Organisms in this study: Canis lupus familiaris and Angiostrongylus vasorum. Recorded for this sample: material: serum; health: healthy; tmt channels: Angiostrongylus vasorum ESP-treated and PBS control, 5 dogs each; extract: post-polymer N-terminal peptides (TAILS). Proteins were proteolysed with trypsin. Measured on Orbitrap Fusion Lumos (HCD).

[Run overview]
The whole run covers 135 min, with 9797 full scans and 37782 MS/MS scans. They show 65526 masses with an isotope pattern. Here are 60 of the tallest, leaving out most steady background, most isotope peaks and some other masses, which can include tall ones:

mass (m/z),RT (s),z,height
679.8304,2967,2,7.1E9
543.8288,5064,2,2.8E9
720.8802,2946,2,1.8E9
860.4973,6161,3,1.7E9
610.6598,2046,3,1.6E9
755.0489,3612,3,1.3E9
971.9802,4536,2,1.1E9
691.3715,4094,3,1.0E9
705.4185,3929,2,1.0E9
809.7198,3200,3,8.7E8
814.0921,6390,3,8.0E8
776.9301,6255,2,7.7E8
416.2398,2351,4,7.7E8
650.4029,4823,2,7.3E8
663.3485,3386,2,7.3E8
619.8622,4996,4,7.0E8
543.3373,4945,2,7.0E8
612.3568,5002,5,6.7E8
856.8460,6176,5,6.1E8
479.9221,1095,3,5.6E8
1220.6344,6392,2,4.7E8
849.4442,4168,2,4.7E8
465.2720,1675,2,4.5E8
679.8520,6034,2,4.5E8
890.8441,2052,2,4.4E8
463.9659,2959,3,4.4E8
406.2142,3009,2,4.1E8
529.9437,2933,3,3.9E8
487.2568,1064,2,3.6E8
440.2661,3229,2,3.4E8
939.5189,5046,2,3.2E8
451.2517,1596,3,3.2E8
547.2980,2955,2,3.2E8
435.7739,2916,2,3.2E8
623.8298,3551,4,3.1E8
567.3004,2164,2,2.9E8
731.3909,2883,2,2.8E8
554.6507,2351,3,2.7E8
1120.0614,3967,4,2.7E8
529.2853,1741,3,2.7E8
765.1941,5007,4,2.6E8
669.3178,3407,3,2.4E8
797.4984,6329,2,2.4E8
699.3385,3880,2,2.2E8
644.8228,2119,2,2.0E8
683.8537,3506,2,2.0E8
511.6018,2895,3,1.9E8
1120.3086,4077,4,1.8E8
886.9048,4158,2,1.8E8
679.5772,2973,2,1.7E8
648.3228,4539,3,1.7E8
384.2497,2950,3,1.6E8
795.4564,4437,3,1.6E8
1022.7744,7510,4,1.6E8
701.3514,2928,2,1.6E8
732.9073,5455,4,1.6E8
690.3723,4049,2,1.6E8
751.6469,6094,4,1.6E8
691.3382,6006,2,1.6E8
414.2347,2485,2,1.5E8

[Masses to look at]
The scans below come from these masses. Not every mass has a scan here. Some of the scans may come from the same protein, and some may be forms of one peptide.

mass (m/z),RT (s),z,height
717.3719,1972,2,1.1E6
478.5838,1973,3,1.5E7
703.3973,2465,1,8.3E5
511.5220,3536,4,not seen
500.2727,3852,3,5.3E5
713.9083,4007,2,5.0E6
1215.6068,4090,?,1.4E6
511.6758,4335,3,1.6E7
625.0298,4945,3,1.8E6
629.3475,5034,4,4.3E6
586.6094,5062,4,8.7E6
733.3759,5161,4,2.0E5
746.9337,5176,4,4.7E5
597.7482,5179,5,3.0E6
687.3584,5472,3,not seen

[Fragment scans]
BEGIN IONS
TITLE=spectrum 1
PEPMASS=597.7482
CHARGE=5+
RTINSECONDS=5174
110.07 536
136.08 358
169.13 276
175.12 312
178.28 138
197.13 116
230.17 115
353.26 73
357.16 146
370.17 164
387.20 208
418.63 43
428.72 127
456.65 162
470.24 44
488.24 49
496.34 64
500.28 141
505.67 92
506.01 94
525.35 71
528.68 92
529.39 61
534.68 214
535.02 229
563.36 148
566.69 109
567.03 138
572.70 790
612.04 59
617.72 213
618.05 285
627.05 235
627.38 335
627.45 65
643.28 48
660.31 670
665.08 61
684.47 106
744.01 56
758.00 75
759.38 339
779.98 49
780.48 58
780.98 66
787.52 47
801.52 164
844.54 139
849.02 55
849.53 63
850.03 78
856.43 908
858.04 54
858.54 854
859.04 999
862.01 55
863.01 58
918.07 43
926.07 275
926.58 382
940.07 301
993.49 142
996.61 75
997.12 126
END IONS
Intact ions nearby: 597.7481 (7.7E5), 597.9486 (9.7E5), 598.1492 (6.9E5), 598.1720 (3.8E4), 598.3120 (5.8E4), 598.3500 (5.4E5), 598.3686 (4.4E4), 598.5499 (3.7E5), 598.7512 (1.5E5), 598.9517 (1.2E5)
Interpretation: (tmt)-LK(tmt)K(tmt)PVNFSNYIHPVC(cam)LPDR
Probability correct: 99%
From: Prothrombin (F2, A0A8C0PX10, Canis lupus)
Identified fragments:
110.07 → H immonium
136.08 → Y immonium
169.13 → PV-CO internal
175.12 → y1
197.13 → PV internal
230.17 → whole tag
353.26 → b3+++
357.16 → PVC(cam) internal
370.17 → y3-NH3
387.20 → y3
418.63 → b5+++
428.72 → y7++
456.65 → b6+++
470.24 → PVC(cam)L internal
488.24 → y8-H2O++
500.28 → y4
505.67 → b7+++
506.01 → b7+++ isotope
529.39 → b3++
534.68 → b8+++
535.02 → b8+++ isotope
572.70 → b9+++
627.05 → b10+++
627.38 → b10+++ isotope
627.45 → b5++
643.28 → y5-NH3
660.31 → y5
684.47 → b6++
758.00 → b7++
759.38 → y6
801.52 → b8++
849.53 → b9-H2O++
850.03 → b9-NH3++
856.43 → y7
858.54 → b9++
859.04 → b9++ isotope
940.07 → b10++
993.49 → y8
996.61 → b11++
997.12 → b11++ isotope

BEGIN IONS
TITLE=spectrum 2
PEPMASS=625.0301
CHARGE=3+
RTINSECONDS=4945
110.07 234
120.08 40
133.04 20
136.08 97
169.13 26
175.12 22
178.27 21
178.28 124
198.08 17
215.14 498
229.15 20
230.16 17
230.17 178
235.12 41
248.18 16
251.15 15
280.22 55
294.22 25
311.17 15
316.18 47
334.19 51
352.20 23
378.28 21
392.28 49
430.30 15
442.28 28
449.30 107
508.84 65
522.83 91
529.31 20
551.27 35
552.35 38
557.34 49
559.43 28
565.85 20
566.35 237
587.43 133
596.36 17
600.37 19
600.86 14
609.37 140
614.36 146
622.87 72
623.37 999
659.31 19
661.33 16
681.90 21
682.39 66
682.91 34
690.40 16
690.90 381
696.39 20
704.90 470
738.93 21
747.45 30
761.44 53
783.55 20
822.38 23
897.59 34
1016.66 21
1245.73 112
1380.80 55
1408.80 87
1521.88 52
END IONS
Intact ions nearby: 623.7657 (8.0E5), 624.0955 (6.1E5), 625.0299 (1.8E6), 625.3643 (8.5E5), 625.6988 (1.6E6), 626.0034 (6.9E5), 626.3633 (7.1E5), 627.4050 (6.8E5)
Interpretation: (tmt)-K(tmt)PVNFSNYIHPV
Probability correct: 99%
From: Prothrombin (F2, A0A8C0PX10, Canis lupus)
Identified fragments:
110.07 → H immonium
120.08 → F immonium
136.08 → Y immonium
215.14 → y2
230.17 → whole tag
235.12 → HP internal
251.15 → IH internal
294.22 → b1++
311.17 → PVN internal
334.19 → y3-H2O
352.20 → y3
392.28 → b3++
449.30 → b4++
522.83 → b5++
557.34 → b6-H2O++
559.43 → a1
566.35 → b6++
587.43 → b1
614.36 → b7-H2O++
623.37 → b7++
659.31 → PVNFSN internal
696.39 → b8-NH3++
704.90 → b8++
761.44 → b9++
783.55 → b3
897.59 → b4
1245.73 → b7
1380.80 → a8
1408.80 → b8
1521.88 → b9

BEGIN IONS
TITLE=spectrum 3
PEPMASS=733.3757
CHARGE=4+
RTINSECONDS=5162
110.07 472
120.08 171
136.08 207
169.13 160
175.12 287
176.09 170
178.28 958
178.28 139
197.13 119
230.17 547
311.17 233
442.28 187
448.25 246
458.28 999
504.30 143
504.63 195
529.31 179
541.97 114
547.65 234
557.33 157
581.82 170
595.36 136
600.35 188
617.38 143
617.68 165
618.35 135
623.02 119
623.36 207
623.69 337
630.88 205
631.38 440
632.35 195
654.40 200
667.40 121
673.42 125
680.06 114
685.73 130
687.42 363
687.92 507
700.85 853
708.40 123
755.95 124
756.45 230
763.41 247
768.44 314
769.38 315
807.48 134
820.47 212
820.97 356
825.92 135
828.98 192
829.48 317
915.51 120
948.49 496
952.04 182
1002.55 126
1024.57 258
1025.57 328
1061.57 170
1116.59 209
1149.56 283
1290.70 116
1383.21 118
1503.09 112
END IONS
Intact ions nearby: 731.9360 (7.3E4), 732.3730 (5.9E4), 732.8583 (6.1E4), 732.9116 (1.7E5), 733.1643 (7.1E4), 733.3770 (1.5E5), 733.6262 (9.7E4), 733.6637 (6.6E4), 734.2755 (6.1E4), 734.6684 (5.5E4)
Interpretation: (tmt)-K(succ)PVNFSNYIHPVC(cam)LPDRDTATR with an M+1 precursor
Probability correct: 90%
From: Prothrombin (F2, A0A8C0PX10, Canis lupus)
Identified fragments:
110.07 → H immonium
120.08 → F immonium
136.08 → Y immonium
175.12 → y1
230.17 → whole tag
311.17 → PVN internal
448.25 → y4
458.28 → b1
654.40 → b3
700.85 → y12++
768.44 → b4
769.38 → y13++
825.92 → y14++
915.51 → b5
1002.55 → b6
1116.59 → b7

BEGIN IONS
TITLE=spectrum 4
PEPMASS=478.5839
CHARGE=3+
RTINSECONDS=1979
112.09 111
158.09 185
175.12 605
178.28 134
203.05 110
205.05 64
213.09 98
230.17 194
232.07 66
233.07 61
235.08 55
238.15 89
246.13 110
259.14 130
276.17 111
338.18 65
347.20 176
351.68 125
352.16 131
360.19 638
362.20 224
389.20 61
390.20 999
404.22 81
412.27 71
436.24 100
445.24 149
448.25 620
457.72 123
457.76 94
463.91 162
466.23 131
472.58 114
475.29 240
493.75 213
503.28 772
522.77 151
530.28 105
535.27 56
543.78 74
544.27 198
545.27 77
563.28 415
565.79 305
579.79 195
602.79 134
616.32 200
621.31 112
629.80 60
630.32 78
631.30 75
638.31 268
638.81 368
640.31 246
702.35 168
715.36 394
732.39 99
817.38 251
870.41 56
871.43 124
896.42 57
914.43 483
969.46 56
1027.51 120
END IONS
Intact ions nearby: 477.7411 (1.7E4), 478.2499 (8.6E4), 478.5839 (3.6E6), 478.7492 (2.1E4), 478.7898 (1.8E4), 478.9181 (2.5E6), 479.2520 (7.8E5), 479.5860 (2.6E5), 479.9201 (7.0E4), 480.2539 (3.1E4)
Interpretation: (tmt)-C(cam)LPDRDTATR
Probability correct: 99%
From: Prothrombin (F2, A0A8C0PX10, Canis lupus)
Identified fragments:
112.09 → R-NH3 immonium
158.09 → y1-NH3
175.12 → y1
213.09 → PD internal
230.17 → whole tag
259.14 → y2-NH3
276.17 → y2
347.20 → y3
351.68 → y6-NH3++
360.19 → y6++
362.20 → a1
390.20 → b1
436.24 → b5++
448.25 → y4
457.72 → y8-NH3++
466.23 → y8++
472.58 → precursor-H2O+++
475.29 → a2
493.75 → b6++
503.28 → b2
522.77 → y9++
535.27 → b7-H2O++
544.27 → b7++
545.27 → y5-H2O
563.28 → y5
579.79 → b8++
621.31 → b9-H2O++
630.32 → b9++
702.35 → y6-NH3
715.36 → b4
817.38 → y7-NH3
914.43 → y8-NH3
969.46 → b6-NH3
1027.51 → y9-NH3

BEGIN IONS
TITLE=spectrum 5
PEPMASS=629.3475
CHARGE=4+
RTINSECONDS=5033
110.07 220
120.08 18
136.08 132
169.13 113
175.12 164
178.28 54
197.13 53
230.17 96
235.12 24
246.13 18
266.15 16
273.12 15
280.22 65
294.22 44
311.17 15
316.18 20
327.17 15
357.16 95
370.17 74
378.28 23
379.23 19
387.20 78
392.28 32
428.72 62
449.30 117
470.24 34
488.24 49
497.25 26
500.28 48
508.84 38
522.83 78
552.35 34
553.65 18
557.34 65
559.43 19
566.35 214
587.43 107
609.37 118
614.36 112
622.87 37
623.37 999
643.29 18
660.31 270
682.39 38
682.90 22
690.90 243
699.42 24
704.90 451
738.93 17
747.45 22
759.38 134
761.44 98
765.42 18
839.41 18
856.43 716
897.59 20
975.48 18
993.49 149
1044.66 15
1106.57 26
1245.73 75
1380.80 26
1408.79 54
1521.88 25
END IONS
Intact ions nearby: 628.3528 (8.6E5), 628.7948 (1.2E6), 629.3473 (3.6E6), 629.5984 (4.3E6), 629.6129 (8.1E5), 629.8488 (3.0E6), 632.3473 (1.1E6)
Compared with scan 1, this peptide measures about 470.34 Da lighter. Recurring here: scan 1's y1, y3, y4, y5, y6, y7, y7++ and y8. Shifted by that mass, divided by the ion's charge: that scan's b3++ to 294.22 (b1++ here), b5++ to 392.28 (b3++ here), b6++ to 449.30 (b4++ here), b7++ to 522.83 (b5++ here), b8++ to 566.35 (b6++ here).
Interpretation: (tmt)-K(tmt)PVNFSNYIHPVC(cam)LPDR
Probability correct: 99%
From: Prothrombin (F2, A0A8C0PX10, Canis lupus)
Identified fragments:
110.07 → H immonium
120.08 → F immonium
136.08 → Y immonium
169.13 → PV-CO internal
175.12 → y1
197.13 → PV internal
230.17 → whole tag
235.12 → HP internal
273.12 → y2-NH3
294.22 → b1++
311.17 → PVN internal
357.16 → PVC(cam) internal
370.17 → y3-NH3
387.20 → y3
392.28 → b3++
428.72 → y7++
449.30 → b4++
470.24 → PVC(cam)L internal
488.24 → y8-H2O++
497.25 → y8++
500.28 → y4
522.83 → b5++
553.65 → b10+++
557.34 → b6-H2O++
559.43 → a1
566.35 → b6++
587.43 → b1
614.36 → b7-H2O++
623.37 → b7++
643.29 → y5-NH3
660.31 → y5
704.90 → b8++
759.38 → y6
761.44 → b9++
839.41 → y7-NH3
856.43 → y7
897.59 → b4
975.48 → y8-H2O
993.49 → y8
1044.66 → b5
1106.57 → y9
1245.73 → b7
1380.80 → a8
1408.79 → b8
1521.88 → b9

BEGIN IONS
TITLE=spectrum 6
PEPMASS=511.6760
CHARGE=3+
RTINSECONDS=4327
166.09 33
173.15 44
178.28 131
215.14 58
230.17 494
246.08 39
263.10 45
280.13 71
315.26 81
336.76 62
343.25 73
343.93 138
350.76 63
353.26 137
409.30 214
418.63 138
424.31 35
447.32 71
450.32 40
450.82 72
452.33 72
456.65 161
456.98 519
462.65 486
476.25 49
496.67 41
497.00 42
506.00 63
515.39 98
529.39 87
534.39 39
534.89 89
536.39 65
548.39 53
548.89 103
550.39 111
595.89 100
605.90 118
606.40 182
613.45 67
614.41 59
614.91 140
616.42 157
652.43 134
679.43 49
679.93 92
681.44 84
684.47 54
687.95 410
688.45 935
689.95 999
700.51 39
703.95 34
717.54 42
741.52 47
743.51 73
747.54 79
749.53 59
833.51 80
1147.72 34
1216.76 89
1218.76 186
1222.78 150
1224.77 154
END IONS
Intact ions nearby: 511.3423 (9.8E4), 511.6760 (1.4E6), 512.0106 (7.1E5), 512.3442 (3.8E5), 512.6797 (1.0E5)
Interpretation: (tmt)-LK(tmt)K(tmt)PVNF
Probability correct: 60%
From: Prothrombin (F2, A0A8C0PX10, Canis lupus), if the peptide is right
Identified fragments:
166.09 → y1
230.17 → whole tag
263.10 → y2-NH3
280.13 → y2
315.26 → a1
343.25 → b1
350.76 → b2++
476.25 → y4
506.00 → precursor-NH3+++
529.39 → b3++
595.89 → y6++
684.47 → b6++
700.51 → b2
833.51 → y5

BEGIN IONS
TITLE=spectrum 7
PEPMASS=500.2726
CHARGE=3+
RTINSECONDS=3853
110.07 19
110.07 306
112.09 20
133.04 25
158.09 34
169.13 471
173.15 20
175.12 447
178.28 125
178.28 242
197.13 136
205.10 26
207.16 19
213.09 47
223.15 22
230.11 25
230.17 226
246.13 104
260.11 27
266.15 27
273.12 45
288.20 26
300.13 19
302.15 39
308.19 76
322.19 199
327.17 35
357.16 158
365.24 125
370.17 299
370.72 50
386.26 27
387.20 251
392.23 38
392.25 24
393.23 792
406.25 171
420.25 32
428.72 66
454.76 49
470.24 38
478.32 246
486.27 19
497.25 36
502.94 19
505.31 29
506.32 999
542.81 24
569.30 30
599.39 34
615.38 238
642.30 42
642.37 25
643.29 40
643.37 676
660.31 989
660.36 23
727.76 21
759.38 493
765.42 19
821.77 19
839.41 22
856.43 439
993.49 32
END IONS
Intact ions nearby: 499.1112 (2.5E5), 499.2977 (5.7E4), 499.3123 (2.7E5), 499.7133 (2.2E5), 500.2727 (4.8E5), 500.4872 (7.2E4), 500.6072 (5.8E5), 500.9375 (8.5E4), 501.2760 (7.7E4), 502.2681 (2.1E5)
Relative to scan 5, the neutral mass is about 1015.56 Da lighter. Shared peaks include that scan's y1, y3, y5, y6, y7, y7++, y8 and y8++. Shifted by that mass: that scan's b8 to 393.23 (b1 here), b9 to 506.32 (b2 here).
Interpretation: (tmt)-YIHPVC(cam)LPDR
Probability correct: 99%
From: Prothrombin (F2, A0A8C0PX10, Canis lupus)
Identified fragments:
110.07 → H immonium
112.09 → R-NH3 immonium
133.04 → C(cam) immonium
158.09 → y1-NH3
169.13 → PV-CO internal
175.12 → y1
197.13 → PV internal
213.09 → PD internal
230.17 → whole tag
260.11 → VC(cam) internal
273.12 → y2-NH3
322.19 → b3++
357.16 → PVC(cam) internal
365.24 → a1
370.17 → y3-NH3
370.72 → b4++
387.20 → y3
393.23 → b1
420.25 → b5++
428.72 → y7++
470.24 → PVC(cam)L internal
478.32 → a2
497.25 → y8++
506.32 → b2
615.38 → a3
642.30 → y5-H2O
643.29 → y5-NH3
643.37 → b3
660.31 → y5
759.38 → y6
839.41 → y7-NH3
856.43 → y7
993.49 → y8

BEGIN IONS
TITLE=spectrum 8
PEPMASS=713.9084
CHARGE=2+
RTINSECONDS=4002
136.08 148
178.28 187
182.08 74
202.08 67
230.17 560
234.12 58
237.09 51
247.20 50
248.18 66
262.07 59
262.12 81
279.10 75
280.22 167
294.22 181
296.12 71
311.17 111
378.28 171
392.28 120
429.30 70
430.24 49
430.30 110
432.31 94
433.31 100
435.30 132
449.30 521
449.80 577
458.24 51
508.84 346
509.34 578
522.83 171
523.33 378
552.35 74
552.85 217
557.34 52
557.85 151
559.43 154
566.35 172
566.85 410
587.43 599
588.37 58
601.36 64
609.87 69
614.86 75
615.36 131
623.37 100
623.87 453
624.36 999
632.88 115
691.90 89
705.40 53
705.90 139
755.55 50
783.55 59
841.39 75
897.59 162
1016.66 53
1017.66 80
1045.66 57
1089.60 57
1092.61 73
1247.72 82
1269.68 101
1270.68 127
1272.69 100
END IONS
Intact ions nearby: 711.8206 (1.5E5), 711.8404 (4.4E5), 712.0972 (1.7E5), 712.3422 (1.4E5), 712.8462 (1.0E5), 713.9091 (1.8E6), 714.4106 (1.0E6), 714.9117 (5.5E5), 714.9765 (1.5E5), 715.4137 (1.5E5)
Against scan 2, this peptide measures about 446.27 Da lighter. Recurring here: that scan's b1, b3, b4, b4++, b5++, b6++ and b7++.
Interpretation: (tmt)-K(tmt)PVNFSNY
Probability correct: 99%
From: Prothrombin (F2, A0A8C0PX10, Canis lupus)
Identified fragments:
136.08 → Y immonium
182.08 → y1
230.17 → whole tag
279.10 → y2-NH3
296.12 → y2
311.17 → PVN internal
449.30 → b4++
449.80 → b4++ isotope
458.24 → PVNF internal
522.83 → b5++
557.34 → b6-H2O++
559.43 → a1
566.35 → b6++
587.43 → b1
614.86 → b7-NH3++
623.37 → b7++
705.40 → precursor-NH3++
755.55 → a3
783.55 → b3
897.59 → b4

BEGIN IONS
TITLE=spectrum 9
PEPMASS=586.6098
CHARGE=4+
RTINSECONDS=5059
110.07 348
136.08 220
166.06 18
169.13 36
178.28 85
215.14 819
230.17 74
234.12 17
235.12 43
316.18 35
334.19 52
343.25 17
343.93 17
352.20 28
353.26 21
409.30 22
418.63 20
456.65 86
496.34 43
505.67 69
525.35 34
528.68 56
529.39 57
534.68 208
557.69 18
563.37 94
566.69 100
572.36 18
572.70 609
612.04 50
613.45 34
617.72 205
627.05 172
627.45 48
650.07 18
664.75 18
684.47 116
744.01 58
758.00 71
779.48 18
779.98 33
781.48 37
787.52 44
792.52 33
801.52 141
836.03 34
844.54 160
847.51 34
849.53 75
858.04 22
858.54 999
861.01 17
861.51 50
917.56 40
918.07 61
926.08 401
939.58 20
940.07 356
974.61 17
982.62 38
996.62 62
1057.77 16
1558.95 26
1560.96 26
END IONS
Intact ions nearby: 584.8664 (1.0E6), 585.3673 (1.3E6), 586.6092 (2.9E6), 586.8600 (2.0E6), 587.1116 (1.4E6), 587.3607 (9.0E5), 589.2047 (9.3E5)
Relative to scan 2, this peptide measures about 470.34 Da heavier. Shared peaks include that scan's y2 and y3. Shifted by that mass, divided by the ion's charge: scan 2's b1 to 1057.77 (b3 here), b1++ to 529.39 (b3++ here), b3++ to 627.45 (b5++ here), b4++ to 684.47 (b6++ here), b5++ to 758.00 (b7++ here).
Interpretation: (tmt)-LK(tmt)K(tmt)PVNFSNYIHPV
Probability correct: 99%
From: Prothrombin (F2, A0A8C0PX10, Canis lupus)
Identified fragments:
110.07 → H immonium
136.08 → Y immonium
215.14 → y2
230.17 → whole tag
235.12 → HP internal
334.19 → y3-H2O
343.25 → b1
352.20 → y3
353.26 → b3+++
418.63 → b5+++
456.65 → b6+++
505.67 → b7+++
529.39 → b3++
534.68 → b8+++
572.70 → b9+++
627.05 → b10+++
627.45 → b5++
664.75 → b11+++
684.47 → b6++
758.00 → b7++
792.52 → b8-H2O++
801.52 → b8++
849.53 → b9-H2O++
858.54 → b9++
940.07 → b10++
996.62 → b11++
1057.77 → b3

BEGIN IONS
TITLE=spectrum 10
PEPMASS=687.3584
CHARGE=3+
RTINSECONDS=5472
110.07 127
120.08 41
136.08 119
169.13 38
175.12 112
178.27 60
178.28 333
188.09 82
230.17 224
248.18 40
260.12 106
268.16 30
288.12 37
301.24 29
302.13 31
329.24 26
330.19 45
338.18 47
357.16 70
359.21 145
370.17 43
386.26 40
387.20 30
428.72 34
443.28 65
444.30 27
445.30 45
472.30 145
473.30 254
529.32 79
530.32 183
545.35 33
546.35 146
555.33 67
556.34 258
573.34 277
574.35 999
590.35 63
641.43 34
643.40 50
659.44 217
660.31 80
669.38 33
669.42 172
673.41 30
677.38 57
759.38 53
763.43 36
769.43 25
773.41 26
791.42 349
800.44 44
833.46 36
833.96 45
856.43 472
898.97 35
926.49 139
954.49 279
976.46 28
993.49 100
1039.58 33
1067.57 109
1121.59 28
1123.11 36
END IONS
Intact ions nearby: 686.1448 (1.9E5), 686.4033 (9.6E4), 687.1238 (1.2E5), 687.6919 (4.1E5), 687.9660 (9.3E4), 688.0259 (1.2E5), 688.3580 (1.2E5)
Against scan 5, this peptide measures about 454.31 Da lighter. Shared peaks include that scan's y1, y3, y5, y6, y7, y7++ and y8. Moved by the same mass: that scan's b4 to 443.28 (b2 here), b5 to 590.35 (b3 here), b7 to 791.42 (b5 here), b8 to 954.49 (b6 here), b9 to 1067.57 (b7 here).
Interpretation: (tmt)-VNFSNYIHPVC(cam)LPDR
Probability correct: 99%
From: Prothrombin (F2, A0A8C0PX10, Canis lupus)
Identified fragments:
110.07 → H immonium
120.08 → F immonium
136.08 → Y immonium
175.12 → y1
230.17 → whole tag
301.24 → a1
329.24 → b1
357.16 → PVC(cam) internal
370.17 → y3-NH3
387.20 → y3
428.72 → y7++
443.28 → b2
590.35 → b3
660.31 → y5
677.38 → b4
759.38 → y6
763.43 → a5
773.41 → b5-H2O
791.42 → b5
856.43 → y7
926.49 → a6
954.49 → b6
976.46 → y8-NH3
993.49 → y8
1039.58 → a7
1067.57 → b7

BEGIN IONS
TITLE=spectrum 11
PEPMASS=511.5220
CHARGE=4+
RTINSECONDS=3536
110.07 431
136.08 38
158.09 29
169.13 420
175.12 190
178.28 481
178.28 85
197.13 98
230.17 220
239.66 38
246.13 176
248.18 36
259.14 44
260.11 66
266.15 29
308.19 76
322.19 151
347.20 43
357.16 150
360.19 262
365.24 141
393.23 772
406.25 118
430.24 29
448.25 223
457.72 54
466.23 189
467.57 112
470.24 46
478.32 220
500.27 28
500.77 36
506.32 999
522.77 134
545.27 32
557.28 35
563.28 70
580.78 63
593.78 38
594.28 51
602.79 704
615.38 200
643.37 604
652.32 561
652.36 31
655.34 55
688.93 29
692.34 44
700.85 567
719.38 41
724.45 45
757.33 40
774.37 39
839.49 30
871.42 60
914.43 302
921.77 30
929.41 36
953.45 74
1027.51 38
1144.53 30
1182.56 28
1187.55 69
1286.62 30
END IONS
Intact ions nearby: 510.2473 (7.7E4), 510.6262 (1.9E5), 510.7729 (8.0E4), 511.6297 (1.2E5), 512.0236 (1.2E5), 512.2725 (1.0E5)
Against scan 7, the neutral mass is about 544.26 Da heavier. Shared peaks include scan 7's b1, b2, b3, b3++ and y1. Moved by the same mass, divided by the ion's charge: scan 7's y7++ to 700.85 (y12++ here).
Interpretation: (tmt)-YIHPVC(cam)LPDRDTATR
Probability correct: 99%
From: Prothrombin (F2, A0A8C0PX10, Canis lupus)
Identified fragments:
110.07 → H immonium
136.08 → Y immonium
158.09 → y1-NH3
169.13 → PV-CO internal
175.12 → y1
197.13 → PV internal
230.17 → whole tag
259.14 → y2-NH3
260.11 → VC(cam) internal
322.19 → b3++
347.20 → y3
357.16 → PVC(cam) internal
360.19 → y6++
365.24 → a1
393.23 → b1
430.24 → y4-H2O
448.25 → y4
457.72 → y8-NH3++
466.23 → y8++
467.57 → y12+++
470.24 → PVC(cam)L internal
478.32 → a2
500.27 → b6++
506.32 → b2
522.77 → y9++
545.27 → y5-H2O
563.28 → y5
593.78 → y10-H2O++
594.28 → y10-NH3++
602.79 → y10++
615.38 → a3
643.37 → b3
652.32 → y11++
692.34 → y12-NH3++
700.85 → y12++
719.38 → y6
839.49 → b5
914.43 → y8-NH3
1027.51 → y9-NH3
1187.55 → y10-NH3
1286.62 → y11-NH3

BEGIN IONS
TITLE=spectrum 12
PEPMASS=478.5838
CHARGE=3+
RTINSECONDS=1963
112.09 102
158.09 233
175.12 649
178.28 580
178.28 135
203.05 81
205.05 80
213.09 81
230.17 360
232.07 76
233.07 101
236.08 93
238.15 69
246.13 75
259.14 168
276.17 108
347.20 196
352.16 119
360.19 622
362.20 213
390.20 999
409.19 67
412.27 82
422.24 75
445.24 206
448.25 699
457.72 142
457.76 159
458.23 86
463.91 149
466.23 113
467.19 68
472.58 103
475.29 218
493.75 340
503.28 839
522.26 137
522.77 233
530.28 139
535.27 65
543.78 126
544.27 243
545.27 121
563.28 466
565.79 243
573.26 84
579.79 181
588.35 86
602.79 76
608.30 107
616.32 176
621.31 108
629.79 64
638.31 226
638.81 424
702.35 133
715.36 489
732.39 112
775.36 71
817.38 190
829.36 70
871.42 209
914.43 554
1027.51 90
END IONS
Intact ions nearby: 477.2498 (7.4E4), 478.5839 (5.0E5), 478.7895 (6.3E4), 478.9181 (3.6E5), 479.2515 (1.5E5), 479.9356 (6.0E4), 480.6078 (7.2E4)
Same precursor as scan 4 and at about the same time. Shared peaks include scan 4's y1, y2, y3, y4, y5, y6++, y8++ and y9++.
Interpretation: (tmt)-C(cam)LPDRDTATR
Probability correct: 99%
From: Prothrombin (F2, A0A8C0PX10, Canis lupus)
Identified fragments:
112.09 → R-NH3 immonium
158.09 → y1-NH3
175.12 → y1
213.09 → PD internal
230.17 → whole tag
259.14 → y2-NH3
276.17 → y2
347.20 → y3
360.19 → y6++
362.20 → a1
390.20 → b1
409.19 → y7-NH3++
448.25 → y4
457.72 → y8-NH3++
466.23 → y8++
472.58 → precursor-H2O+++
475.29 → a2
493.75 → b6++
503.28 → b2
522.77 → y9++
535.27 → b7-H2O++
544.27 → b7++
545.27 → y5-H2O
563.28 → y5
579.79 → b8++
621.31 → b9-H2O++
702.35 → y6-NH3
715.36 → b4
817.38 → y7-NH3
914.43 → y8-NH3
1027.51 → y9-NH3

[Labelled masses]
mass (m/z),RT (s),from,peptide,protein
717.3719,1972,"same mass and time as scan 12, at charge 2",(tmt)-C(cam)LPDRDTATR,Prothrombin (A0A8C0PX10)
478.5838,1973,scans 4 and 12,(tmt)-C(cam)LPDRDTATR,Prothrombin (A0A8C0PX10)
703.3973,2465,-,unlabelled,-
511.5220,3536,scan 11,(tmt)-YIHPVC(cam)LPDRDTATR,Prothrombin (A0A8C0PX10)
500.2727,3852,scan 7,(tmt)-YIHPVC(cam)LPDR,Prothrombin (A0A8C0PX10)
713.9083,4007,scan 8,(tmt)-K(tmt)PVNFSNY,Prothrombin (A0A8C0PX10)
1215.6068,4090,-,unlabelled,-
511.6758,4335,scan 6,(tmt)-LK(tmt)K(tmt)PVNF (uncertain),"Prothrombin (A0A8C0PX10), if the peptide is right"
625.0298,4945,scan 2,(tmt)-K(tmt)PVNFSNYIHPV,Prothrombin (A0A8C0PX10)
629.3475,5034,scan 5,(tmt)-K(tmt)PVNFSNYIHPVC(cam)LPDR,Prothrombin (A0A8C0PX10)
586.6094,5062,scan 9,(tmt)-LK(tmt)K(tmt)PVNFSNYIHPV,Prothrombin (A0A8C0PX10)
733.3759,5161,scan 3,(tmt)-K(succ)PVNFSNYIHPVC(cam)LPDRDTATR with an M+1 precursor,Prothrombin (A0A8C0PX10)
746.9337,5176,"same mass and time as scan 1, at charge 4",(tmt)-LK(tmt)K(tmt)PVNFSNYIHPVC(cam)LPDR,Prothrombin (A0A8C0PX10)
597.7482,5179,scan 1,(tmt)-LK(tmt)K(tmt)PVNFSNYIHPVC(cam)LPDR,Prothrombin (A0A8C0PX10)
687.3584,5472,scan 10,(tmt)-VNFSNYIHPVC(cam)LPDR,Prothrombin (A0A8C0PX10)

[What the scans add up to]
- Scans 1, 2, 3, 4, 5, 7, 8, 9, 10, 11 and 12: 10 peptides of Prothrombin (F2, A0A8C0PX10, Canis lupus). These scans cover residues 467-490 of its 621 residues. Scan 6 may belong here too.